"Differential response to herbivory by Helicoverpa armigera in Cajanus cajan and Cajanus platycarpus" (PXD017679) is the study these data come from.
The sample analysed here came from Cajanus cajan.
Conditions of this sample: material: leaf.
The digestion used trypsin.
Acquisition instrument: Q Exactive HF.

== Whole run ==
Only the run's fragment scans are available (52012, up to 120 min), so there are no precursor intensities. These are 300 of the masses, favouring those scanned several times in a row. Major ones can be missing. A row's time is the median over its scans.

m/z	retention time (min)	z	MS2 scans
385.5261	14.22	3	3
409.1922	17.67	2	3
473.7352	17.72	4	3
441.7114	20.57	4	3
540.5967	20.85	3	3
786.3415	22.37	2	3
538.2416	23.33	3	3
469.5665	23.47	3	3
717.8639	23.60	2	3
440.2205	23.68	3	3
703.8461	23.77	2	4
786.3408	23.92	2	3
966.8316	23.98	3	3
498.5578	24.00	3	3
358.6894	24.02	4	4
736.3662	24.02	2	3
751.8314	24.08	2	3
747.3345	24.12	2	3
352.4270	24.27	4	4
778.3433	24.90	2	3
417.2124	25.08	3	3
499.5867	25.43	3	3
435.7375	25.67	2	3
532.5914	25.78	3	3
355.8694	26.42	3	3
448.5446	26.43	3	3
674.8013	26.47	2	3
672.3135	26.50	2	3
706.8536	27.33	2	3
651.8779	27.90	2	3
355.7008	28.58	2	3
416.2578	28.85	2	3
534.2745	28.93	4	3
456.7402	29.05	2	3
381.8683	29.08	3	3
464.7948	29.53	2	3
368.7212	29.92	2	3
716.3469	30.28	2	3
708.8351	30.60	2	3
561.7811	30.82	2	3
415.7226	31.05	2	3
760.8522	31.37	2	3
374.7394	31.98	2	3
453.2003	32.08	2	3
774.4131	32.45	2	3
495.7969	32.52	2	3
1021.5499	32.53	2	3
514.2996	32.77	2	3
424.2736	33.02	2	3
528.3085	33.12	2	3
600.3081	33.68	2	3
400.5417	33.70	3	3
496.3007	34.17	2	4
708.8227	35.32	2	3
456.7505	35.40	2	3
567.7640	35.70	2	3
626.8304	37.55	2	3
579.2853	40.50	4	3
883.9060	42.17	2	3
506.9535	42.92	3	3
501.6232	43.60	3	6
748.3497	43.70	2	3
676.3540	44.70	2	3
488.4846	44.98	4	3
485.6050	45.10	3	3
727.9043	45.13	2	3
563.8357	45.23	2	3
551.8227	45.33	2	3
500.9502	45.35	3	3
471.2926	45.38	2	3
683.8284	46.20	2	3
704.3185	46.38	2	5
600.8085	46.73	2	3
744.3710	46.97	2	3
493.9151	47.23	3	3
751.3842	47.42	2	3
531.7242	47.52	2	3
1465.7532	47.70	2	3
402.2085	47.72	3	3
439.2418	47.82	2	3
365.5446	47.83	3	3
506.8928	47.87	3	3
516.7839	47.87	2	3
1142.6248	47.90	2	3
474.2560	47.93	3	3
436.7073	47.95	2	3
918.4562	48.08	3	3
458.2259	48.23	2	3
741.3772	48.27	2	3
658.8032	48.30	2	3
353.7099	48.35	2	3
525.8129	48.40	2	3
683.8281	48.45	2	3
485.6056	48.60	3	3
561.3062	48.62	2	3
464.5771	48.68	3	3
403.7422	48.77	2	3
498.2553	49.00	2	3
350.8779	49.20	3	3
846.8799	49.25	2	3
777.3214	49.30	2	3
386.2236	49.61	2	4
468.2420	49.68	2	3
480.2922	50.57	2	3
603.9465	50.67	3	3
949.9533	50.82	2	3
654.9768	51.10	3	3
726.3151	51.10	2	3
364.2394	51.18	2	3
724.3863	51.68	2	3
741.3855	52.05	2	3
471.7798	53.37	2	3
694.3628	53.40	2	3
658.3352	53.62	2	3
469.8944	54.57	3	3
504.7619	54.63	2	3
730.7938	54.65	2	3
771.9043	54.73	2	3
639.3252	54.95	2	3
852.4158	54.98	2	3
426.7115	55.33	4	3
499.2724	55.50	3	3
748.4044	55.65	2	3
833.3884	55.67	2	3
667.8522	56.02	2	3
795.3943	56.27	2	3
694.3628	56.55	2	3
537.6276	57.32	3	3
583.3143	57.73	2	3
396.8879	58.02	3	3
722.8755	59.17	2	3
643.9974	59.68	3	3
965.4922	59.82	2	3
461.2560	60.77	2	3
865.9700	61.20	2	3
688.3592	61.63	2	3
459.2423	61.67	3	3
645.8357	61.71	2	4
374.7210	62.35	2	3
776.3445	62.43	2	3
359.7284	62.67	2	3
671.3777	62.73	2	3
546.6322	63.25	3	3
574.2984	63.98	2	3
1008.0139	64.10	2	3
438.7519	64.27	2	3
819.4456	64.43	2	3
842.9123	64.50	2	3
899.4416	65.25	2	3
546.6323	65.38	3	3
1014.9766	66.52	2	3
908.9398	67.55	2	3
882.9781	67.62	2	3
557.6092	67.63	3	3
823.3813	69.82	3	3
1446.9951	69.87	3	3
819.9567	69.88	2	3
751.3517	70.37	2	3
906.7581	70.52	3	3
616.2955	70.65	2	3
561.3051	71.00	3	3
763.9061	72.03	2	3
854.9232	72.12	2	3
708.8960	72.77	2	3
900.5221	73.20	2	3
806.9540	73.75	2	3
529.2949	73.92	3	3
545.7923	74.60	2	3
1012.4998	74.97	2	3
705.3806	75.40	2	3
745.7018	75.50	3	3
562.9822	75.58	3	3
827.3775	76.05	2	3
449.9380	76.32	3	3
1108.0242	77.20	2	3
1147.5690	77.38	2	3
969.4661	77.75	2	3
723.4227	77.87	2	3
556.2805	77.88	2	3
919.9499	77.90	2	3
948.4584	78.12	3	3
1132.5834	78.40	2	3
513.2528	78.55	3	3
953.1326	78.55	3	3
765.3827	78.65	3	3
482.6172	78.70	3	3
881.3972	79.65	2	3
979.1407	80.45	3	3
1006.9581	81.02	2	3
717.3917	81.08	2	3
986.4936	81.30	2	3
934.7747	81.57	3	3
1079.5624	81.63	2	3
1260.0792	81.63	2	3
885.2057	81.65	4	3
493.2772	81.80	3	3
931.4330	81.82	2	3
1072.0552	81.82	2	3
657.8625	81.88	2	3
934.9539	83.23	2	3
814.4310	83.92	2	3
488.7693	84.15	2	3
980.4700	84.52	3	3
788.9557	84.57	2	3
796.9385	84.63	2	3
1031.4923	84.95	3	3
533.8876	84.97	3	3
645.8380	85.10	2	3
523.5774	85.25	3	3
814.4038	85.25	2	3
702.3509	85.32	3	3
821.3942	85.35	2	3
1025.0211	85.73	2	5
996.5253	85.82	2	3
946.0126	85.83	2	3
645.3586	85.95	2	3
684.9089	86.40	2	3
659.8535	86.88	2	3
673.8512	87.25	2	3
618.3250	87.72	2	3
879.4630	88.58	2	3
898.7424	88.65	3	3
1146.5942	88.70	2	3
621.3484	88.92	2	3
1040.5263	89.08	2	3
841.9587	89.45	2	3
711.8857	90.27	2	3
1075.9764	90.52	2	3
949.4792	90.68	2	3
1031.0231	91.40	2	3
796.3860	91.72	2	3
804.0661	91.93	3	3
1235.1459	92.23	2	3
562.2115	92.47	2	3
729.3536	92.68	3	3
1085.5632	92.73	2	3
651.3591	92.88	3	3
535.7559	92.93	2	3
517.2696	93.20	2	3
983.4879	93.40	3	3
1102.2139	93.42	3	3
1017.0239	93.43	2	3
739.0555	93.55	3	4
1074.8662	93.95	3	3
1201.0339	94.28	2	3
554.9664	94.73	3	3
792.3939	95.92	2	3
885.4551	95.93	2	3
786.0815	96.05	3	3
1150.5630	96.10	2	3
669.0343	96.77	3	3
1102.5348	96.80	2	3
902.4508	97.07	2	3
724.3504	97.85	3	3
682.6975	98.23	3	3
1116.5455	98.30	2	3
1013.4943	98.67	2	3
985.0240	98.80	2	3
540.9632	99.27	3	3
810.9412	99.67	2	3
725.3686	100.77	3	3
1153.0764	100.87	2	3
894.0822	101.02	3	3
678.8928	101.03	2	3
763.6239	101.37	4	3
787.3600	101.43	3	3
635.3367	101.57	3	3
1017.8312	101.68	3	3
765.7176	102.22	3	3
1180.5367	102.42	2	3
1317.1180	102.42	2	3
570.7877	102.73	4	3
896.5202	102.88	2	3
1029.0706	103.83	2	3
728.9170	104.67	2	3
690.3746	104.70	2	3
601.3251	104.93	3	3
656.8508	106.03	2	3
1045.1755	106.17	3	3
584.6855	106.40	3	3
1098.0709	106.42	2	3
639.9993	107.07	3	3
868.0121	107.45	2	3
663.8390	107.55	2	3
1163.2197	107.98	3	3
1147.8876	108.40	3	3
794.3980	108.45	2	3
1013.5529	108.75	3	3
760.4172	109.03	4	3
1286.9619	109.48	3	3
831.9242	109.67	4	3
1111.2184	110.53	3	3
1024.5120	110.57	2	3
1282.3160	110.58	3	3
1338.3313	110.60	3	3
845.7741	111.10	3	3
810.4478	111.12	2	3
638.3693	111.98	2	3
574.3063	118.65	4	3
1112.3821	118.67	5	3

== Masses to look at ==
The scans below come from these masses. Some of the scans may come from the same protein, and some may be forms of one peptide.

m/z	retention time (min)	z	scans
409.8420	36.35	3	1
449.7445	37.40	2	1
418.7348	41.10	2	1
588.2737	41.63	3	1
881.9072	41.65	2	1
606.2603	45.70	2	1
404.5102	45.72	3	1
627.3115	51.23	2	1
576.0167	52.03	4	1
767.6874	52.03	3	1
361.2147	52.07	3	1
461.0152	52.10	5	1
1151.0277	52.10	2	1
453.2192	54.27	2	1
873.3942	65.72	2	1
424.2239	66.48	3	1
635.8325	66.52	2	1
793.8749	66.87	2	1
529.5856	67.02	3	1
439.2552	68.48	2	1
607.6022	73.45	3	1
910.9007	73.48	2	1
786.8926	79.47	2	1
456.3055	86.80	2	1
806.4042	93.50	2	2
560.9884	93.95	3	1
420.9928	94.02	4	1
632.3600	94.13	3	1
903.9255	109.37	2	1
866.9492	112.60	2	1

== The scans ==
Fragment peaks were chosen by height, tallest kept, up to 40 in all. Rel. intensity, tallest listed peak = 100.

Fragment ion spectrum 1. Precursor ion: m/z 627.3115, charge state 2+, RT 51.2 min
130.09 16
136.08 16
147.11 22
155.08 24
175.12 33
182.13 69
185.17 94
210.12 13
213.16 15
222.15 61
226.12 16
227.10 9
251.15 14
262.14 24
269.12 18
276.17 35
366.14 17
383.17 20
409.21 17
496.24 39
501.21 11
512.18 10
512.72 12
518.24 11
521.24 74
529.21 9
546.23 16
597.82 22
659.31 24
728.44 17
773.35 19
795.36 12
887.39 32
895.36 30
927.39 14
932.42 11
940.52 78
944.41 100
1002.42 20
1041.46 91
Peak identities: 147.11 -> y1, 262.14 -> y2, 409.21 -> y3, 496.24 -> y4, 659.31 -> y5, 773.35 -> y6, 887.39 -> y7, 944.41 -> y8, 1041.46 -> y9, 521.24 -> y9^2+, 213.16 -> b2, 130.09 -> y1-NH3, 927.39 -> y8-NH3, 512.72 -> y9-NH3^2+, 185.17 -> a2, 155.08 -> internal PG, 269.12 -> internal PGN, 383.17 -> internal PGNN, 546.23 -> internal PGNNY, 136.08 -> imm. Y
Ranked matches:
1. VIPGNNYSFDK [almost certain]
Source protein: 1,4-alpha-glucan branching enzyme (KK1_010329, A0A151TVM4)

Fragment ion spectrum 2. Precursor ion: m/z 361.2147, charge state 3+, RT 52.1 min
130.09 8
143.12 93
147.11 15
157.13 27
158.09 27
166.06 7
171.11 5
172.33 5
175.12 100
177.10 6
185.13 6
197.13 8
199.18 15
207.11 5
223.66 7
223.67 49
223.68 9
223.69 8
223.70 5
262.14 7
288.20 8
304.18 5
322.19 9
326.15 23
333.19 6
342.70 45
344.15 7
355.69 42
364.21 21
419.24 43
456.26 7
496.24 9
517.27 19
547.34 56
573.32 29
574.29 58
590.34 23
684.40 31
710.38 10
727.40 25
Peak identities: 175.12 -> y1, 288.20 -> y2, 419.24 -> y3, 590.34 -> y4, 727.40 -> y5, 364.21 -> y5^2+, 456.26 -> y7^2+, 171.11 -> b2, 158.09 -> y1-NH3, 573.32 -> y4-NH3, 710.38 -> y5-NH3, 355.69 -> y5-NH3^2+, 143.12 -> a2, 157.13 -> internal IA-CO, 185.13 -> internal IA, 322.19 -> internal ALH
Ranked matches:
1. GIALHK[+43.0058]MIR [highly likely]
Source protein: 1,4-alpha-glucan branching enzyme (KK1_010329, A0A151TVM4)

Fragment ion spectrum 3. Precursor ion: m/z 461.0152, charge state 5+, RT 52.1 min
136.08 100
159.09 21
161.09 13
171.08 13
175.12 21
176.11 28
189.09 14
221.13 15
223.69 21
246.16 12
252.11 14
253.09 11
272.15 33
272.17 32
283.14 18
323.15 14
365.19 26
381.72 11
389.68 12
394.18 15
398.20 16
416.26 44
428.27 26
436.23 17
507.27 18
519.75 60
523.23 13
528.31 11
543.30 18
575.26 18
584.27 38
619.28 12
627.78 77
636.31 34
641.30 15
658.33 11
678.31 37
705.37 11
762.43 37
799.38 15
Peak identities: 175.12 -> y1, 272.17 -> y2, 428.27 -> y3, 543.30 -> y4, 272.15 -> y4^2+, 658.33 -> y5, 398.20 -> y6^2+, 519.75 -> y8^2+, 584.27 -> y9^2+, 627.78 -> y10^2+, 678.31 -> y11^2+, 365.19 -> b3, 436.23 -> b4, 507.27 -> b5, 636.31 -> b6, 799.38 -> b7, 641.30 -> y5-NH3, 389.68 -> y6-NH3^2+, 575.26 -> y9-H2O^2+, 161.09 -> internal TS-CO, 171.08 -> internal TS-H2O, 189.09 -> internal TS, 252.11 -> internal NH, 253.09 -> internal HD, 323.15 -> internal NHA, 394.18 -> internal NHAA, 136.08 -> imm. Y, 159.09 -> imm. W
Ranked matches:
1. LNHAAEYFTSEGWHDDRPR [almost certain]
Source protein: 1,4-alpha-glucan branching enzyme (KK1_010329, A0A151TVM4)

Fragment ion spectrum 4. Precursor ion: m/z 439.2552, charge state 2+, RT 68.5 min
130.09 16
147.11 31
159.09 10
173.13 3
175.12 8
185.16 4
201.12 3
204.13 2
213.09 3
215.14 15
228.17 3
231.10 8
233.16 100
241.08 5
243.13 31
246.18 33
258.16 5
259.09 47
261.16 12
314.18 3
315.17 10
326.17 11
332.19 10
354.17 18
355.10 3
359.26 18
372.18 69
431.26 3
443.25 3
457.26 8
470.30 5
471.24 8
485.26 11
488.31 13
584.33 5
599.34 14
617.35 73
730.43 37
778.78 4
Peak identities: 147.11 -> y1, 246.18 -> y2, 359.26 -> y3, 488.31 -> y4, 617.35 -> y5, 730.43 -> y6, 261.16 -> b2, 130.09 -> y1-NH3, 228.17 -> y2-H2O, 470.30 -> y4-H2O, 599.34 -> y5-H2O, 233.16 -> a2, 215.14 -> internal LE-CO, 231.10 -> internal EE-CO, 241.08 -> internal EE-H2O, 243.13 -> internal LE, 259.09 -> internal EE, 354.17 -> internal LEE-H2O, 372.18 -> internal LEE, 471.24 -> internal EELV, 485.26 -> internal LEEL
Ranked matches:
1. FLEELVK [almost certain]
Source protein: Salt stress root protein RS1 (KK1_028116, A0A151S5R3)

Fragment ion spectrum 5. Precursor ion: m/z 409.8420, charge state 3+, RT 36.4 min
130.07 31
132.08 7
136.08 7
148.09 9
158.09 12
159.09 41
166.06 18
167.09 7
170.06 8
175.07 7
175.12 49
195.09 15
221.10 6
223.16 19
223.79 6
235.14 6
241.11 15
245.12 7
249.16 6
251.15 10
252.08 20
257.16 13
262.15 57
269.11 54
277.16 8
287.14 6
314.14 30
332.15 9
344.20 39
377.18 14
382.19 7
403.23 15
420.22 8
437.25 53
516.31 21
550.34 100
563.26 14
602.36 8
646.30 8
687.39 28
Peak identities: 175.12 -> y1, 262.15 -> y2, 377.18 -> y3, 563.26 -> y4, 195.09 -> b2, 332.15 -> b3, 158.09 -> y1-NH3, 245.12 -> y2-NH3, 646.30 -> y5-CH4SO, 314.14 -> b3-H2O, 167.09 -> a2, 159.09 -> imm. W
Ranked matches:
1. GHHWM[+15.9949]WDSR [almost certain]
Source protein: 1,4-alpha-glucan branching enzyme (KK1_010329, A0A151TVM4)

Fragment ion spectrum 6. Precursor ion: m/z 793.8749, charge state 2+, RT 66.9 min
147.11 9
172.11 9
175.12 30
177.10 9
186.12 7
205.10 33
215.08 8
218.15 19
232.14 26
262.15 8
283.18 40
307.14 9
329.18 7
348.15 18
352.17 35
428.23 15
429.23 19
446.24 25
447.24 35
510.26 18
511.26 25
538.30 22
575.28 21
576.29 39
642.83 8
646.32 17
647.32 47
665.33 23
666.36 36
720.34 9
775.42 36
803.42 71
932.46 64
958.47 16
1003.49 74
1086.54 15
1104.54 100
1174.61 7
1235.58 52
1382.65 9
Peak identities: 175.12 -> y1, 262.15 -> y2, 538.30 -> y4, 666.36 -> y5, 803.42 -> y6, 932.46 -> y7, 1003.49 -> y8, 1104.54 -> y9, 1235.58 -> y10, 1382.65 -> y11, 720.34 -> y12^2+, 205.10 -> b2, 352.17 -> b3, 1086.54 -> y9-H2O, 177.10 -> a2
Ranked matches:
1. FGFMTAEHQYISR [almost certain]
Source protein: 1,4-alpha-glucan branching enzyme (KK1_010329, A0A151TVM4)

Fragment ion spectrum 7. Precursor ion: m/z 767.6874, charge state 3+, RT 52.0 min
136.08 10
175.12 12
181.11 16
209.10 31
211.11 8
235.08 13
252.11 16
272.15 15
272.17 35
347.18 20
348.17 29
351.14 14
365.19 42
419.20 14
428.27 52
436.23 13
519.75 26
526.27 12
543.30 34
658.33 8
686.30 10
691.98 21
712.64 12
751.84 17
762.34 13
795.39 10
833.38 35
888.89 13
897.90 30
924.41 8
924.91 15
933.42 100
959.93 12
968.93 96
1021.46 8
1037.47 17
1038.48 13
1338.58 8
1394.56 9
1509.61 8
Same neutral mass as scan 3, at another charge and at about the same time. Recurring here: scan 3's b4, y1, y2, y3, y4, y4^2+, y5 and y8^2+.
Peak identities: 175.12 -> y1, 272.17 -> y2, 428.27 -> y3, 543.30 -> y4, 272.15 -> y4^2+, 658.33 -> y5, 795.39 -> y6, 1038.48 -> y8, 519.75 -> y8^2+, 751.84 -> y12^2+, 833.38 -> y13^2+, 897.90 -> y14^2+, 933.42 -> y15^2+, 968.93 -> y16^2+, 1037.47 -> y17^2+, 691.98 -> y17^3+, 365.19 -> b3, 436.23 -> b4, 526.27 -> y4-NH3, 1021.46 -> y8-NH3, 1338.58 -> y11-NH3, 888.89 -> y14-H2O^2+, 924.41 -> y15-H2O^2+, 924.91 -> y15-NH3^2+, 959.93 -> y16-H2O^2+, 211.11 -> b2-NH3, 347.18 -> b3-H2O, 348.17 -> b3-NH3, 419.20 -> b4-NH3, 181.11 -> internal HA-CO, 209.10 -> internal HA, 252.11 -> internal NH, 136.08 -> imm. Y
Ranked matches:
1. LNHAAEYFTSEGWHDDRPR [almost certain]
Source protein: 1,4-alpha-glucan branching enzyme (KK1_010329, A0A151TVM4)

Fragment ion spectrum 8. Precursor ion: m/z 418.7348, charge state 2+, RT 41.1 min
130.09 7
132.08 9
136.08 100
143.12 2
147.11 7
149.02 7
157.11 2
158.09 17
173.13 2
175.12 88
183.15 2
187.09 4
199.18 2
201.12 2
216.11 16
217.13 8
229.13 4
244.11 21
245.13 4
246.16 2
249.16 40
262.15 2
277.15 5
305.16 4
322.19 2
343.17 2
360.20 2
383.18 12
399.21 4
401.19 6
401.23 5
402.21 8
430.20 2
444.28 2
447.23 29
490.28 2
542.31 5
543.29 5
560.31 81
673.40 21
Peak identities: 175.12 -> y1, 246.16 -> y2, 360.20 -> y3, 447.23 -> y4, 560.31 -> y5, 673.40 -> y6, 277.15 -> b2, 157.11 -> y1-H2O, 158.09 -> y1-NH3, 229.13 -> y2-NH3, 343.17 -> y3-NH3, 430.20 -> y4-NH3, 542.31 -> y5-H2O, 543.29 -> y5-NH3, 249.16 -> a2, 173.13 -> internal LS-CO, 201.12 -> internal LS, 136.08 -> imm. Y
Ranked matches:
1. YLLSNAR [almost certain]
Source protein: 1,4-alpha-glucan branching enzyme (KK1_010329, A0A151TVM4)

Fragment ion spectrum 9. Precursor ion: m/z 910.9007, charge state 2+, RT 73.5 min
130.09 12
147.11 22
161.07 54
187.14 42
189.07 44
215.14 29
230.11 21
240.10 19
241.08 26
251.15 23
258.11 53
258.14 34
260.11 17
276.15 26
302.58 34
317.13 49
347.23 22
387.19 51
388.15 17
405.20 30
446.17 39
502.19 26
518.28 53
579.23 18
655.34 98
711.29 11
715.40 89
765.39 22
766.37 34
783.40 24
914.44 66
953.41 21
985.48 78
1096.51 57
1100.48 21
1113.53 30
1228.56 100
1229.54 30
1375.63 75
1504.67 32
Peak identities: 147.11 -> y1, 276.15 -> y2, 405.20 -> y3, 518.28 -> y4, 655.34 -> y5, 783.40 -> y6, 914.44 -> y7, 985.48 -> y8, 1113.53 -> y9, 1228.56 -> y10, 1375.63 -> y11, 1504.67 -> y12, 189.07 -> b2, 317.13 -> b3, 446.17 -> b4, 130.09 -> y1-NH3, 258.14 -> y2-H2O, 387.19 -> y3-H2O, 765.39 -> y6-H2O, 766.37 -> y6-NH3, 1096.51 -> y9-NH3, 161.07 -> a2, 230.11 -> internal QE-CO, 240.10 -> internal QE-H2O, 251.15 -> internal HL, 258.11 -> internal QE, 260.11 -> internal MQ
Ranked matches:
1. GMQEFDQAMQHLEEK [almost certain]
Source protein: 1,4-alpha-glucan branching enzyme (KK1_010329, A0A151TVM4)

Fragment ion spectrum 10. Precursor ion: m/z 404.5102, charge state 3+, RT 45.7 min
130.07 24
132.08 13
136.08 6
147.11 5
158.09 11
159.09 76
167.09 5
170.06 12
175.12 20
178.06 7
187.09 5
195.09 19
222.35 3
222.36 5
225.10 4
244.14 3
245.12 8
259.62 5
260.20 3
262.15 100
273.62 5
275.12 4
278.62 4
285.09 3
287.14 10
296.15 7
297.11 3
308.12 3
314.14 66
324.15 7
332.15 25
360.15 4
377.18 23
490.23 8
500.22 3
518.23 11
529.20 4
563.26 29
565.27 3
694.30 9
Relative to scan 5, this peptide measures about 16.00 Da lighter. Recurring here: scan 5's b2, b3, y1, y2, y3 and y4.
Peak identities: 175.12 -> y1, 262.15 -> y2, 377.18 -> y3, 563.26 -> y4, 694.30 -> y5, 195.09 -> b2, 332.15 -> b3, 518.23 -> b4, 259.62 -> b4^2+, 158.09 -> y1-NH3, 244.14 -> y2-H2O, 245.12 -> y2-NH3, 360.15 -> y3-NH3, 273.62 -> y4-NH3^2+, 314.14 -> b3-H2O, 500.22 -> b4-H2O, 167.09 -> a2, 490.23 -> a4, 275.12 -> internal HH, 296.15 -> internal HW-CO, 324.15 -> internal HW, 159.09 -> imm. W
Ranked matches:
1. GHHWMWDSR [almost certain]
Source protein: 1,4-alpha-glucan branching enzyme (KK1_010329, A0A151TVM4)

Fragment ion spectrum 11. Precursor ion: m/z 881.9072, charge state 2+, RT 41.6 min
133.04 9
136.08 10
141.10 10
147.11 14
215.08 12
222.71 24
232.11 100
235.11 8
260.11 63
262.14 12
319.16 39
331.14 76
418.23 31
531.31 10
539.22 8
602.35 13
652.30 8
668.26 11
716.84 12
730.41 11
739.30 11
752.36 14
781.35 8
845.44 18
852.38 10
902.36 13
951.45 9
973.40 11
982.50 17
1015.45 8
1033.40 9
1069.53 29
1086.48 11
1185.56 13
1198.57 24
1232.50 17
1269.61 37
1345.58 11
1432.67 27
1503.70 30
Peak identities: 147.11 -> y1, 262.14 -> y2, 319.16 -> y3, 418.23 -> y4, 531.31 -> y5, 602.35 -> y6, 730.41 -> y7, 845.44 -> y8, 982.50 -> y9, 1069.53 -> y10, 1198.57 -> y11, 1269.61 -> y12, 1432.67 -> y13, 716.84 -> y13^2+, 1503.70 -> y14, 752.36 -> y14^2+, 260.11 -> b2, 331.14 -> b3, 1033.40 -> b9, 1232.50 -> b11, 1345.58 -> b12, 133.04 -> a1, 232.11 -> a2, 235.11 -> internal AY, 136.08 -> imm. Y
Ranked matches:
1. C[+57.0215]VAYAESHDQALVGDK [almost certain]
Source protein: 1,4-alpha-glucan branching enzyme (KK1_010329, A0A151TVM4)

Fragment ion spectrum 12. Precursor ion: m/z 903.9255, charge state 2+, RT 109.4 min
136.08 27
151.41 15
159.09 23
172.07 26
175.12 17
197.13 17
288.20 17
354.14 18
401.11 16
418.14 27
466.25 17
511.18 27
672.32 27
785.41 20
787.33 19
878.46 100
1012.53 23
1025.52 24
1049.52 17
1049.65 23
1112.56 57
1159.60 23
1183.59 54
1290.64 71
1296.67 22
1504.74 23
Peak identities: 672.32 -> y6, 785.41 -> y7, 1012.53 -> y9, 1159.60 -> y10, 1290.64 -> y11, 1504.74 -> y13, 172.07 -> b2, 418.14 -> b4, 401.11 -> b4-NH3, 136.08 -> imm. Y
Ranked matches:
1. NGMDVMFNLLTSSSYK [almost certain]
Source protein: Malonyl-CoA decarboxylase, mitochondrial (KK1_017278, A0A151T6Q6)

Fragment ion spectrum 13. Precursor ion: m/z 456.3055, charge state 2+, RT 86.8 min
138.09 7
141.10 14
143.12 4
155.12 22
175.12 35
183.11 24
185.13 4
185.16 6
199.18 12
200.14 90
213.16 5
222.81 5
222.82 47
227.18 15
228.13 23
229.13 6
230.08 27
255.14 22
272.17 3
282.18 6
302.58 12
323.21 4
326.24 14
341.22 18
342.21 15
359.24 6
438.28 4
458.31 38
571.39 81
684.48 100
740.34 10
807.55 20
Peak identities: 175.12 -> y1, 359.24 -> y3, 458.31 -> y4, 571.39 -> y5, 684.48 -> y6, 228.13 -> b2, 341.22 -> b3, 229.13 -> y2-NH3, 342.21 -> y3-NH3, 323.21 -> b3-H2O, 200.14 -> a2, 185.13 -> internal LA, 185.16 -> internal LV-CO, 199.18 -> internal LL-CO, 213.16 -> internal LV, 227.18 -> internal LL, 326.24 -> internal LLV
Ranked matches:
1. NLLLVLAR [almost certain]
Source protein: Malonyl-CoA decarboxylase, mitochondrial (KK1_017278, A0A151T6Q6)

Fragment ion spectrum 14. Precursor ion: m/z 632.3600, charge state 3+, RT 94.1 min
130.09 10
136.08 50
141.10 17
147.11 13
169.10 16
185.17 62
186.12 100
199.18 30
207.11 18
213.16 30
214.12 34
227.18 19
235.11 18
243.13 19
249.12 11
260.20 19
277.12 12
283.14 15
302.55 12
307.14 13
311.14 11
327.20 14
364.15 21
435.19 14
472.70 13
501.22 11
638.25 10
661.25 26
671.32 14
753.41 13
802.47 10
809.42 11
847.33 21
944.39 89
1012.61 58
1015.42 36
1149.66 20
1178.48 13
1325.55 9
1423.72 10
Peak identities: 147.11 -> y1, 260.20 -> y2, 802.47 -> y7, 1012.61 -> y9, 1149.66 -> y10, 213.16 -> b2, 130.09 -> y1-NH3, 185.17 -> a2, 364.15 -> internal AYE, 435.19 -> internal AYEA, 136.08 -> imm. Y
Ranked matches:
1. IVAYEAVHPISNLLDLK [highly likely]
Source protein: Malonyl-CoA decarboxylase, mitochondrial (KK1_017278, A0A151T6Q6)
Apparently also in the isolation window: NVLLEFYAPWC[+57.0215]GHC[+57.0215]K/3 at m/z 631.96, with 214.12 -> b2, 307.14 -> y2, 327.20 -> b3, 501.22 -> y4, 661.25 -> y5, 847.33 -> y6, 944.39 -> y7, 1015.42 -> y8, 1178.48 -> y9, 1325.55 -> y10

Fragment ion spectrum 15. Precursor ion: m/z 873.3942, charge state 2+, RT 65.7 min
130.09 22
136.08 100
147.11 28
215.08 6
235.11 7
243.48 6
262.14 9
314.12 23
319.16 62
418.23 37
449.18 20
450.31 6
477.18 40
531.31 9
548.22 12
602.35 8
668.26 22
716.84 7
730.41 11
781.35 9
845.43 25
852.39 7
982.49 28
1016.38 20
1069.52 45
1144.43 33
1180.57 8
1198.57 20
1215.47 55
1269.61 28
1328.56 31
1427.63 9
Compared with scan 11, this peptide measures about 17.03 Da lighter. The peaks in common include that scan's y6, y7, y8, y9, y10, y11, y12 and y13^2+. Moved by the same mass: scan 11's b3 to 314.12, b9 to 1016.38, b11 to 1215.47, b12 to 1328.56.
Peak identities: 147.11 -> y1, 262.14 -> y2, 319.16 -> y3, 418.23 -> y4, 531.31 -> y5, 602.35 -> y6, 730.41 -> y7, 845.43 -> y8, 982.49 -> y9, 1069.52 -> y10, 1198.57 -> y11, 1269.61 -> y12, 716.84 -> y13^2+, 314.12 -> b3, 477.18 -> b4, 548.22 -> b5, 1016.38 -> b9, 1144.43 -> b10, 1215.47 -> b11, 1328.56 -> b12, 1427.63 -> b13, 130.09 -> y1-NH3, 1180.57 -> y11-H2O, 215.08 -> a2, 449.18 -> a4, 235.11 -> internal AY, 136.08 -> imm. Y
Ranked matches:
1. C[+39.9949]VAYAESHDQALVGDK [more likely than not]
Source protein: 1,4-alpha-glucan branching enzyme (KK1_010329, A0A151TVM4), if the peptide is right

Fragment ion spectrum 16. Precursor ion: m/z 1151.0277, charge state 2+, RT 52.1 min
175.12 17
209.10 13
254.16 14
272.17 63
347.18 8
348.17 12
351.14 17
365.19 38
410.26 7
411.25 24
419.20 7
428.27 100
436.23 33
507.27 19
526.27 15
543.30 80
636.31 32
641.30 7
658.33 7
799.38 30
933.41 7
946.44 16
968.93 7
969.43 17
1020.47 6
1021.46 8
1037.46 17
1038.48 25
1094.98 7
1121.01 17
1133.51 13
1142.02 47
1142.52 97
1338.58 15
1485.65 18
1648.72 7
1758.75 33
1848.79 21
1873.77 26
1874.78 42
The same neutral mass as scan 7, at another charge and at about the same time. Recurring here: scan 7's y2, y3, y4, y5, y8, y15^2+, y16^2+ and y17^2+.
Peak identities: 175.12 -> y1, 272.17 -> y2, 428.27 -> y3, 543.30 -> y4, 658.33 -> y5, 1038.48 -> y8, 933.41 -> y15^2+, 968.93 -> y16^2+, 1037.46 -> y17^2+, 365.19 -> b3, 436.23 -> b4, 507.27 -> b5, 636.31 -> b6, 799.38 -> b7, 946.44 -> b8, 1758.75 -> b15, 1873.77 -> b16, 254.16 -> y2-H2O, 410.26 -> y3-H2O, 411.25 -> y3-NH3, 526.27 -> y4-NH3, 641.30 -> y5-NH3, 1020.47 -> y8-H2O, 1021.46 -> y8-NH3, 1338.58 -> y11-NH3, 1485.65 -> y12-NH3, 1648.72 -> y13-NH3, 1848.79 -> y15-NH3, 347.18 -> b3-H2O, 348.17 -> b3-NH3, 419.20 -> b4-NH3, 1142.02 -> precursor-H2O^2+, 1142.52 -> precursor-NH3^2+, 209.10 -> internal HA, 969.43 -> y16^2+ isotope, 1874.78 -> b16 isotope
Ranked matches:
1. LNHAAEYFTSEGWHDDRPR [almost certain]
Source protein: 1,4-alpha-glucan branching enzyme (KK1_010329, A0A151TVM4)

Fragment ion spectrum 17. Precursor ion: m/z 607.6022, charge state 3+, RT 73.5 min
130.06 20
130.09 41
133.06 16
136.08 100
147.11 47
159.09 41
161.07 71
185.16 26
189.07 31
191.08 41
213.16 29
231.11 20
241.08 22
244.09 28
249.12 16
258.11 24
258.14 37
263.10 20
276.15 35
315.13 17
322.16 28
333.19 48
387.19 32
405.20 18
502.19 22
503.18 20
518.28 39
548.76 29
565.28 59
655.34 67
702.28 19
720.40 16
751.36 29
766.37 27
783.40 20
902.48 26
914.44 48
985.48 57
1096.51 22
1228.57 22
Same neutral mass as scan 9, at another charge and at about the same time. Shared peaks include scan 9's y2, y3, y4, y5, y6, y7, y8 and y10.
Peak identities: 147.11 -> y1, 276.15 -> y2, 405.20 -> y3, 518.28 -> y4, 655.34 -> y5, 783.40 -> y6, 914.44 -> y7, 985.48 -> y8, 1228.57 -> y10, 189.07 -> b2, 130.09 -> y1-NH3, 258.14 -> y2-H2O, 387.19 -> y3-H2O, 766.37 -> y6-NH3, 1096.51 -> y9-NH3, 548.76 -> y9-NH3^2+, 161.07 -> a2, 244.09 -> internal DQ, 258.11 -> internal QE, 263.10 -> internal FD, 315.13 -> internal DQA
Ranked matches:
1. GMQEFDQAMQHLEEK [almost certain]
Source protein: 1,4-alpha-glucan branching enzyme (KK1_010329, A0A151TVM4)

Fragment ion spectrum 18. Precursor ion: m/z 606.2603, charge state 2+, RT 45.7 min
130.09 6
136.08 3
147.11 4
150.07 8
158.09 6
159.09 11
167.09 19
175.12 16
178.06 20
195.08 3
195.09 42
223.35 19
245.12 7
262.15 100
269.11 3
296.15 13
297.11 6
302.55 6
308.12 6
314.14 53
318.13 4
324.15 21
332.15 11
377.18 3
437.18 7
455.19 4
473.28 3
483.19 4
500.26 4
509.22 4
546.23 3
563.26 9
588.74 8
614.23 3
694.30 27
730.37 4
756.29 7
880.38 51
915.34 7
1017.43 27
The same neutral mass as scan 10, in a different charge state and at about the same time. Shared peaks include that scan's b2, b3, y1, y2, y3, y4 and y5.
Peak identities: 175.12 -> y1, 262.15 -> y2, 377.18 -> y3, 563.26 -> y4, 694.30 -> y5, 880.38 -> y6, 1017.43 -> y7, 509.22 -> y7^2+, 195.09 -> b2, 332.15 -> b3, 158.09 -> y1-NH3, 245.12 -> y2-NH3, 546.23 -> y4-NH3, 314.14 -> b3-H2O, 167.09 -> a2, 296.15 -> internal HW-CO, 318.13 -> internal WM, 324.15 -> internal HW, 455.19 -> internal HWM, 159.09 -> imm. W
Ranked matches:
1. GHHWMWDSR [almost certain]
Source protein: 1,4-alpha-glucan branching enzyme (KK1_010329, A0A151TVM4)

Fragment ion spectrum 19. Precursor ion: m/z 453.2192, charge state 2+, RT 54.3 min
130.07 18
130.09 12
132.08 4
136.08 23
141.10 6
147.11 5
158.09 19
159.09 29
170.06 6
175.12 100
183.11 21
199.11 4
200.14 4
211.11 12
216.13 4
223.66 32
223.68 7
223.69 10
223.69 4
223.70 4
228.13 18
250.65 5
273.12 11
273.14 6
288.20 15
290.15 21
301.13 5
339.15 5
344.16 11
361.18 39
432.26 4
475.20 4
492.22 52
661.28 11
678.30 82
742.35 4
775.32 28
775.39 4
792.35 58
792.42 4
Peak identities: 175.12 -> y1, 290.15 -> y2, 361.18 -> y3, 492.22 -> y4, 678.30 -> y5, 792.35 -> y6, 228.13 -> b2, 158.09 -> y1-NH3, 273.12 -> y2-NH3, 344.16 -> y3-NH3, 475.20 -> y4-NH3, 661.28 -> y5-NH3, 775.32 -> y6-NH3, 211.11 -> b2-NH3, 200.14 -> a2, 273.14 -> internal NW-CO, 301.13 -> internal NW, 159.09 -> imm. W
Ranked matches:
1. INWMADR [almost certain]
Source protein: Malonyl-CoA decarboxylase, mitochondrial (KK1_017278, A0A151T6Q6)

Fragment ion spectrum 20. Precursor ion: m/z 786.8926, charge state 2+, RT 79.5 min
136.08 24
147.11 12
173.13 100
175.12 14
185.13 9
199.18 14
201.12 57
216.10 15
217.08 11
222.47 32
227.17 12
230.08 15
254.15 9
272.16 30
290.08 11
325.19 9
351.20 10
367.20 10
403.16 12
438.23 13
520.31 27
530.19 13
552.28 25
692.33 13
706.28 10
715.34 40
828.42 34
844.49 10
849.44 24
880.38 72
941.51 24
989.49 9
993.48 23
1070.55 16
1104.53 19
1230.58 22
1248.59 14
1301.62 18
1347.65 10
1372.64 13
Peak identities: 147.11 -> y1, 367.20 -> y3, 438.23 -> y4, 552.28 -> y5, 715.34 -> y6, 828.42 -> y7, 941.51 -> y8, 1070.55 -> y9, 1230.58 -> y10, 1301.62 -> y11, 1372.64 -> y12, 201.12 -> b2, 272.16 -> b3, 254.15 -> b3-H2O, 325.19 -> b4-H2O, 173.13 -> a2, 185.13 -> internal LA, 290.08 -> internal C[+57.0215]E, 403.16 -> internal C[+57.0215]EL, 136.08 -> imm. Y
Ranked matches:
1. SLAAC[+57.0215]ELLYNAGYK [almost certain]
Source protein: Rhodanese domain-containing protein (KK1_008796, A0A151TRC2)
Apparently also in the isolation window: LIVGSPLSDGTFPDR/2 at m/z 787.42, with 175.12 -> y1, 227.17 -> b2, 692.33 -> y6, 1104.53 -> y10, 1248.59 -> y12, 1347.65 -> y13

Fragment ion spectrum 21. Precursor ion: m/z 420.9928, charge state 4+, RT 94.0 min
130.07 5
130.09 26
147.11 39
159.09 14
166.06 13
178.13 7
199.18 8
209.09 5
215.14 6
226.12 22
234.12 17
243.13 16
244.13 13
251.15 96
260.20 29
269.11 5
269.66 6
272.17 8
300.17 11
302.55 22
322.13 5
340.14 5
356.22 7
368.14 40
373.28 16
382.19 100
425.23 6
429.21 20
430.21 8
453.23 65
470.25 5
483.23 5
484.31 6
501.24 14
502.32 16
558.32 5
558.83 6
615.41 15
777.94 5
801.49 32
Peak identities: 147.11 -> y1, 260.20 -> y2, 373.28 -> y3, 502.32 -> y4, 615.41 -> y5, 801.49 -> y6, 558.32 -> y9^2+, 251.15 -> b2, 382.19 -> b3, 453.23 -> b4, 130.09 -> y1-NH3, 484.31 -> y4-H2O, 425.23 -> a4, 215.14 -> internal IE-CO, 243.13 -> internal IE, 244.13 -> internal DK, 269.11 -> internal HM, 272.17 -> internal WI-CO, 300.17 -> internal WI, 340.14 -> internal HMA, 356.22 -> internal IEI, 429.21 -> internal WIE, 430.21 -> internal DKW, 501.24 -> internal ADKW, 159.09 -> imm. W, 558.83 -> y9^2+ isotope
Ranked matches:
1. LHMAIADKWIEILK [almost certain]
Source protein: 1,4-alpha-glucan branching enzyme (KK1_010329, A0A151TVM4)

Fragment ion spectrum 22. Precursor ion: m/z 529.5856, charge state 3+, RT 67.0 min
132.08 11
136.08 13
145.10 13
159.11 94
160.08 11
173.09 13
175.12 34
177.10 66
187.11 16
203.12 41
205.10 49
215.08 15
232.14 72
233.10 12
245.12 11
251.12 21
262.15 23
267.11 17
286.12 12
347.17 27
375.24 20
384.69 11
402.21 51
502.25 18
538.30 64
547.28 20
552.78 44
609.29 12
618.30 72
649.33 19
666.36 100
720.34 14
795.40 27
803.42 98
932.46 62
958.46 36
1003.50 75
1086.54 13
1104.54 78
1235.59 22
The same neutral mass as scan 6, in a different charge state and at about the same time. Shared peaks include scan 6's y4, y5, y6, y7, y8, y9, y10 and y12^2+.
Peak identities: 175.12 -> y1, 262.15 -> y2, 375.24 -> y3, 538.30 -> y4, 666.36 -> y5, 803.42 -> y6, 402.21 -> y6^2+, 932.46 -> y7, 1003.50 -> y8, 502.25 -> y8^2+, 1104.54 -> y9, 552.78 -> y9^2+, 1235.59 -> y10, 618.30 -> y10^2+, 720.34 -> y12^2+, 205.10 -> b2, 245.12 -> y2-NH3, 649.33 -> y5-NH3, 609.29 -> y10-H2O^2+, 177.10 -> a2, 145.10 -> internal TA-CO, 173.09 -> internal TA, 215.08 -> internal MT-H2O, 233.10 -> internal MT, 267.11 -> internal EH, 136.08 -> imm. Y
Ranked matches:
1. FGFMTAEHQYISR [almost certain]
Source protein: 1,4-alpha-glucan branching enzyme (KK1_010329, A0A151TVM4)

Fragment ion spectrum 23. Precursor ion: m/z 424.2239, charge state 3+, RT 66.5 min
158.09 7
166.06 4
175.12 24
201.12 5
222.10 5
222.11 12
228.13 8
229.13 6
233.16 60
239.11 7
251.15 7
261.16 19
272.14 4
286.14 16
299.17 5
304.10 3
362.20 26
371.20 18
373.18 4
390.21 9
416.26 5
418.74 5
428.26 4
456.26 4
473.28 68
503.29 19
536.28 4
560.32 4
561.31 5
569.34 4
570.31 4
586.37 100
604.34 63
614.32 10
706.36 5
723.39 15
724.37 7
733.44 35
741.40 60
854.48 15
Peak identities: 175.12 -> y1, 390.21 -> y3, 503.29 -> y4, 604.34 -> y5, 741.40 -> y6, 371.20 -> y6^2+, 854.48 -> y7, 570.31 -> y10^2+, 304.10 -> b3, 158.09 -> y1-NH3, 272.14 -> y2-NH3, 373.18 -> y3-NH3, 723.39 -> y6-H2O, 724.37 -> y6-NH3, 362.20 -> y6-H2O^2+, 418.74 -> y7-H2O^2+, 561.31 -> y10-H2O^2+, 239.11 -> internal HT, 251.15 -> internal IH, 286.14 -> internal GDI
Ranked matches:
1. MGDIIHTLTNR [almost certain]
Source protein: 1,4-alpha-glucan branching enzyme (KK1_010329, A0A151TVM4)
Apparently also in the isolation window: IFIGGLAR/2 at m/z 423.76, with 261.16 -> b2, 416.26 -> y4, 473.28 -> y5, 586.37 -> y6, 733.44 -> y7

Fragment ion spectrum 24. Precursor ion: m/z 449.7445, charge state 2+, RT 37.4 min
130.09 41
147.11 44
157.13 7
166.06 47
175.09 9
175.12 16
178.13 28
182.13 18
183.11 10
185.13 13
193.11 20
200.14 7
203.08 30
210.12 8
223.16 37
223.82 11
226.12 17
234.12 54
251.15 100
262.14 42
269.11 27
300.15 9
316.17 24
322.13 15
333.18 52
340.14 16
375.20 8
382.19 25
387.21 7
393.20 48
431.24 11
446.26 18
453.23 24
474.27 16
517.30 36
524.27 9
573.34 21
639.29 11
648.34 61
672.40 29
Against scan 21, the neutral mass is about 782.47 Da lighter. Shared peaks include scan 21's b2, b3, b4 and y1.
Peak identities: 147.11 -> y1, 262.14 -> y2, 333.18 -> y3, 446.26 -> y4, 517.30 -> y5, 648.34 -> y6, 393.20 -> y7^2+, 251.15 -> b2, 382.19 -> b3, 453.23 -> b4, 130.09 -> y1-NH3, 223.16 -> a2, 157.13 -> internal AI-CO, 175.09 -> internal MA-CO, 185.13 -> internal AI, 203.08 -> internal MA, 269.11 -> internal HM, 300.15 -> internal IAD, 316.17 -> internal MAI, 340.14 -> internal HMA, 387.21 -> internal MAIA
Ranked matches:
1. LHMAIADK [almost certain]
Source protein: 1,4-alpha-glucan branching enzyme (KK1_010329, A0A151TVM4)
Apparently also in the isolation window: QVVVVARE/2 at m/z 450.27, with 375.20 -> y3, 474.27 -> y4, 573.34 -> y5, 672.40 -> y6

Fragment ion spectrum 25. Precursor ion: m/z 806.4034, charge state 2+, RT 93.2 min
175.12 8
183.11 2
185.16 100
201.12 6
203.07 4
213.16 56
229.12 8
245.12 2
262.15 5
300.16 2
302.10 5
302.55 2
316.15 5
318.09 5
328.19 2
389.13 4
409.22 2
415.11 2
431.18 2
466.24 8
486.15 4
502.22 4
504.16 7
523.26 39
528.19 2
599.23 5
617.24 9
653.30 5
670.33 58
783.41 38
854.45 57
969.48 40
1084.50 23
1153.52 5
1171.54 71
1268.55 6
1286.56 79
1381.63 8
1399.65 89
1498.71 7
Peak identities: 175.12 -> y1, 262.15 -> y2, 409.22 -> y3, 466.24 -> y4, 523.26 -> y5, 670.33 -> y6, 783.41 -> y7, 854.45 -> y8, 969.48 -> y9, 1084.50 -> y10, 1171.54 -> y11, 1286.56 -> y12, 1399.65 -> y13, 1498.71 -> y14, 213.16 -> b2, 245.12 -> y2-NH3, 653.30 -> y6-NH3, 1153.52 -> y11-H2O, 1268.55 -> y12-H2O, 1381.63 -> y13-H2O, 185.16 -> a2, 201.12 -> internal LD-CO, 203.07 -> internal DS, 229.12 -> internal LD, 300.16 -> internal DAL, 302.10 -> internal DDA, 316.15 -> internal LDS, 318.09 -> internal DSD, 328.19 -> internal VLD, 389.13 -> internal SDDA, 431.18 -> internal LDSD
Ranked matches:
1. IVLDSDDALFGGFSR [almost certain]
Source protein: 1,4-alpha-glucan branching enzyme (KK1_010329, A0A151TVM4)

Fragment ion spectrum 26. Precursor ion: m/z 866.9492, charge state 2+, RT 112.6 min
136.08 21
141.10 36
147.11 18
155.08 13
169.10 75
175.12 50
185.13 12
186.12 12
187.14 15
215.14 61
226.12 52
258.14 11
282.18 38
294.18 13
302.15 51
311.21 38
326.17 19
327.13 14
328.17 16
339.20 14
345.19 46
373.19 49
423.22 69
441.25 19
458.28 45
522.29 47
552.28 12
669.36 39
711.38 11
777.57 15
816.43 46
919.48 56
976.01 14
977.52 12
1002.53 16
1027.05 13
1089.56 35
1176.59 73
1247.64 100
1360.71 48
Peak identities: 147.11 -> y1, 423.22 -> y3, 522.29 -> y4, 669.36 -> y5, 816.43 -> y6, 1002.53 -> y8, 1089.56 -> y9, 1176.59 -> y10, 1247.64 -> y11, 1360.71 -> y12, 302.15 -> b3, 373.19 -> b4, 258.14 -> y2-H2O, 345.19 -> a4, 141.10 -> internal PA-CO, 155.08 -> internal GP, 169.10 -> internal PA, 185.13 -> internal AL, 226.12 -> internal GPA, 282.18 -> internal PAL, 339.20 -> internal GPAL
Ranked matches:
1. FGPALASSSVFFVFEK [almost certain]
Source protein: Salt stress root protein RS1 (KK1_028116, A0A151S5R3)

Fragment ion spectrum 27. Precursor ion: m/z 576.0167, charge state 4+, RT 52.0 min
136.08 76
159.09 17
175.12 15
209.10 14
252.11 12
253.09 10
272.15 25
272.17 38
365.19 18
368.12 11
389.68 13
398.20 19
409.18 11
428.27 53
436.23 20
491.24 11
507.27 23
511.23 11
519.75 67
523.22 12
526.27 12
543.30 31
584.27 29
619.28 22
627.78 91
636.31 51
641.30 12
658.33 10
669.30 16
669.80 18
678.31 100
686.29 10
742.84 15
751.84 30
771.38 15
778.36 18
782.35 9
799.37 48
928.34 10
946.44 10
Same neutral mass as scan 3, at another charge and at about the same time. The peaks in common include scan 3's y4, y4^2+, y5, y6^2+, y8^2+, y9^2+, y10^2+ and y11^2+.
Peak identities: 175.12 -> y1, 272.17 -> y2, 428.27 -> y3, 543.30 -> y4, 272.15 -> y4^2+, 658.33 -> y5, 398.20 -> y6^2+, 491.24 -> y7^2+, 519.75 -> y8^2+, 584.27 -> y9^2+, 627.78 -> y10^2+, 678.31 -> y11^2+, 751.84 -> y12^2+, 365.19 -> b3, 436.23 -> b4, 507.27 -> b5, 636.31 -> b6, 799.37 -> b7, 946.44 -> b8, 526.27 -> y4-NH3, 641.30 -> y5-NH3, 778.36 -> y6-NH3, 389.68 -> y6-NH3^2+, 511.23 -> y8-NH3^2+, 669.30 -> y11-H2O^2+, 669.80 -> y11-NH3^2+, 742.84 -> y12-H2O^2+, 782.35 -> b7-NH3, 771.38 -> a7, 209.10 -> internal HA, 252.11 -> internal NH, 253.09 -> internal HD, 368.12 -> internal HDD, 409.18 -> internal HAAE, 136.08 -> imm. Y, 159.09 -> imm. W
Ranked matches:
1. LNHAAEYFTSEGWHDDRPR [almost certain]
Source protein: 1,4-alpha-glucan branching enzyme (KK1_010329, A0A151TVM4)

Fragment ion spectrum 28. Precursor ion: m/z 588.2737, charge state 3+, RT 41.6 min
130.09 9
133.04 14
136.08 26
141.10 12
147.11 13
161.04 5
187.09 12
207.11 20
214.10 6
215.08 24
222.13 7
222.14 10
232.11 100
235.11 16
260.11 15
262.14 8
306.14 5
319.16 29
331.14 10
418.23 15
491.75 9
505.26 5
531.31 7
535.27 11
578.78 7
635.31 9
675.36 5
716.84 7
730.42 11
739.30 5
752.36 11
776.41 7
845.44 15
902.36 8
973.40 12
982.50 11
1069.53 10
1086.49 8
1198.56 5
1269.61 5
Same neutral mass as scan 11, in a different charge state and at about the same time. Recurring here: that scan's y5, y8, y9, y10, y11, y12, y13^2+ and y14^2+.
Peak identities: 147.11 -> y1, 262.14 -> y2, 319.16 -> y3, 418.23 -> y4, 531.31 -> y5, 845.44 -> y8, 982.50 -> y9, 491.75 -> y9^2+, 1069.53 -> y10, 535.27 -> y10^2+, 1198.56 -> y11, 1269.61 -> y12, 635.31 -> y12^2+, 716.84 -> y13^2+, 752.36 -> y14^2+, 260.11 -> b2, 331.14 -> b3, 130.09 -> y1-NH3, 133.04 -> a1, 232.11 -> a2, 207.11 -> internal AY-CO, 235.11 -> internal AY, 306.14 -> internal AYA, 136.08 -> imm. Y
Ranked matches:
1. C[+57.0215]VAYAESHDQALVGDK [almost certain]
Source protein: 1,4-alpha-glucan branching enzyme (KK1_010329, A0A151TVM4)

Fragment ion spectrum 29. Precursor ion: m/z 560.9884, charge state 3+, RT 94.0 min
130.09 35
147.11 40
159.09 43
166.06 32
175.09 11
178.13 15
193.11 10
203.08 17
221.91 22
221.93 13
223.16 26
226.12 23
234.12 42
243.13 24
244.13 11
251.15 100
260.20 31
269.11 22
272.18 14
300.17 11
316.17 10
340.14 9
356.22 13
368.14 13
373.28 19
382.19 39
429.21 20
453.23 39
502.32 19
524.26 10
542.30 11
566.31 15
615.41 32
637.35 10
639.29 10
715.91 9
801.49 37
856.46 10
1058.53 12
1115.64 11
The same neutral mass as scan 21, in a different charge state and at about the same time. Shared peaks include that scan's b3, b4, y1, y2, y3, y4, y5 and y6.
Peak identities: 147.11 -> y1, 260.20 -> y2, 373.28 -> y3, 502.32 -> y4, 615.41 -> y5, 801.49 -> y6, 1115.64 -> y9, 715.91 -> y12^2+, 251.15 -> b2, 382.19 -> b3, 453.23 -> b4, 566.31 -> b5, 637.35 -> b6, 130.09 -> y1-NH3, 223.16 -> a2, 175.09 -> internal MA-CO, 203.08 -> internal MA, 243.13 -> internal IE, 244.13 -> internal DK, 269.11 -> internal HM, 272.18 -> internal WI-CO, 300.17 -> internal WI, 316.17 -> internal MAI, 340.14 -> internal HMA, 356.22 -> internal IEI, 429.21 -> internal WIE, 542.30 -> internal WIEI, 159.09 -> imm. W
Ranked matches:
1. LHMAIADKWIEILK [almost certain]
Source protein: 1,4-alpha-glucan branching enzyme (KK1_010329, A0A151TVM4)

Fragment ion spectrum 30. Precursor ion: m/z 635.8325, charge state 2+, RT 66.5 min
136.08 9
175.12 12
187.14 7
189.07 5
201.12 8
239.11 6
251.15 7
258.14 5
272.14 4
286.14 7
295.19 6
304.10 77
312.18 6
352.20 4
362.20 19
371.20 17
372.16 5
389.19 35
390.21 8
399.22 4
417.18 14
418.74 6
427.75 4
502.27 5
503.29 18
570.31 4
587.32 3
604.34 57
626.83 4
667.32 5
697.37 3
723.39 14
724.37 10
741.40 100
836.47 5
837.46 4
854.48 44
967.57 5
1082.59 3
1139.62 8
Same neutral mass as scan 23, in a different charge state and at about the same time. Recurring here: scan 23's y1, y3, y4, y5, y6, y6^2+, y7 and y10^2+.
Peak identities: 175.12 -> y1, 390.21 -> y3, 503.29 -> y4, 604.34 -> y5, 741.40 -> y6, 371.20 -> y6^2+, 854.48 -> y7, 427.75 -> y7^2+, 967.57 -> y8, 1082.59 -> y9, 1139.62 -> y10, 570.31 -> y10^2+, 189.07 -> b2, 304.10 -> b3, 417.18 -> b4, 667.32 -> b6, 272.14 -> y2-NH3, 587.32 -> y5-NH3, 723.39 -> y6-H2O, 724.37 -> y6-NH3, 362.20 -> y6-H2O^2+, 836.47 -> y7-H2O, 837.46 -> y7-NH3, 418.74 -> y7-H2O^2+, 389.19 -> a4, 626.83 -> precursor-H2O^2+, 239.11 -> internal HT, 251.15 -> internal IH, 286.14 -> internal GDI, 352.20 -> internal IHT, 399.22 -> internal GDII
Ranked matches:
1. MGDIIHTLTNR [almost certain]
Source protein: 1,4-alpha-glucan branching enzyme (KK1_010329, A0A151TVM4)

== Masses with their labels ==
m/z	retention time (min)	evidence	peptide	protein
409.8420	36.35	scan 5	GHHWM[+15.9949]WDSR	1,4-alpha-glucan branching enzyme (A0A151TVM4)
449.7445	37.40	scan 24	LHMAIADK	1,4-alpha-glucan branching enzyme (A0A151TVM4)
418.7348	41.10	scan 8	YLLSNAR	1,4-alpha-glucan branching enzyme (A0A151TVM4)
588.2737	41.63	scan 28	C[+57.0215]VAYAESHDQALVGDK	1,4-alpha-glucan branching enzyme (A0A151TVM4)
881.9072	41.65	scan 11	C[+57.0215]VAYAESHDQALVGDK	1,4-alpha-glucan branching enzyme (A0A151TVM4)
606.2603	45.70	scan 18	GHHWMWDSR	1,4-alpha-glucan branching enzyme (A0A151TVM4)
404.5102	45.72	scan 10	GHHWMWDSR	1,4-alpha-glucan branching enzyme (A0A151TVM4)
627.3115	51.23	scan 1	VIPGNNYSFDK	1,4-alpha-glucan branching enzyme (A0A151TVM4)
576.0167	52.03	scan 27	LNHAAEYFTSEGWHDDRPR	1,4-alpha-glucan branching enzyme (A0A151TVM4)
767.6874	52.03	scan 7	LNHAAEYFTSEGWHDDRPR	1,4-alpha-glucan branching enzyme (A0A151TVM4)
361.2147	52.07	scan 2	GIALHK[+43.0058]MIR	1,4-alpha-glucan branching enzyme (A0A151TVM4)
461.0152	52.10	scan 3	LNHAAEYFTSEGWHDDRPR	1,4-alpha-glucan branching enzyme (A0A151TVM4)
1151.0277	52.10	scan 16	LNHAAEYFTSEGWHDDRPR	1,4-alpha-glucan branching enzyme (A0A151TVM4)
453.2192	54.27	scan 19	INWMADR	Malonyl-CoA decarboxylase, mitochondrial (A0A151T6Q6)
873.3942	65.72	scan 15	C[+39.9949]VAYAESHDQALVGDK (uncertain)	1,4-alpha-glucan branching enzyme (A0A151TVM4), if the peptide is right
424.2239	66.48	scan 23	MGDIIHTLTNR	1,4-alpha-glucan branching enzyme (A0A151TVM4)
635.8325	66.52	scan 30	MGDIIHTLTNR	1,4-alpha-glucan branching enzyme (A0A151TVM4)
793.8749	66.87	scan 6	FGFMTAEHQYISR	1,4-alpha-glucan branching enzyme (A0A151TVM4)
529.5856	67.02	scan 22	FGFMTAEHQYISR	1,4-alpha-glucan branching enzyme (A0A151TVM4)
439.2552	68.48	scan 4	FLEELVK	Salt stress root protein RS1 (A0A151S5R3)
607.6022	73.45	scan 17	GMQEFDQAMQHLEEK	1,4-alpha-glucan branching enzyme (A0A151TVM4)
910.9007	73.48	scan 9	GMQEFDQAMQHLEEK	1,4-alpha-glucan branching enzyme (A0A151TVM4)
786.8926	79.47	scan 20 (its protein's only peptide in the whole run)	SLAAC[+57.0215]ELLYNAGYK	Rhodanese domain-containing protein (A0A151TRC2) (rests on one peptide)
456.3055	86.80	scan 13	NLLLVLAR	Malonyl-CoA decarboxylase, mitochondrial (A0A151T6Q6)
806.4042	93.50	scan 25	IVLDSDDALFGGFSR	1,4-alpha-glucan branching enzyme (A0A151TVM4)
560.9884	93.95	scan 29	LHMAIADKWIEILK	1,4-alpha-glucan branching enzyme (A0A151TVM4)
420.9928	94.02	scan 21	LHMAIADKWIEILK	1,4-alpha-glucan branching enzyme (A0A151TVM4)
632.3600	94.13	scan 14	IVAYEAVHPISNLLDLK	Malonyl-CoA decarboxylase, mitochondrial (A0A151T6Q6)
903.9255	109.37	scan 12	NGMDVMFNLLTSSSYK	Malonyl-CoA decarboxylase, mitochondrial (A0A151T6Q6)
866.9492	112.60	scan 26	FGPALASSSVFFVFEK	Salt stress root protein RS1 (A0A151S5R3)

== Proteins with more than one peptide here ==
- Scans 1, 2, 3, 5, 6, 7, 8, 9, 10, 11, 16, 17, 18, 21, 22, 23, 24, 25, 27, 28, 29 and 30: 12 peptides of 1,4-alpha-glucan branching enzyme (KK1_010329, A0A151TVM4). These scans cover residues 80-88, 100-106, 198-211, 219-229, 235-250, 278-286, 325-335, 352-379 and 421-454 of its 497 residues. Scan 15 may belong here too.
- Scans 4 and 26: 2 peptides of Salt stress root protein RS1 (KK1_028116, A0A151S5R3). These scans cover residues 89-95 and 111-126 of its 212 residues.
- Scans 12, 13, 14 and 19: 4 peptides of Malonyl-CoA decarboxylase, mitochondrial (KK1_017278, A0A151T6Q6). These scans cover residues 100-107, 235-251, 411-426 and 476-482 of its 533 residues.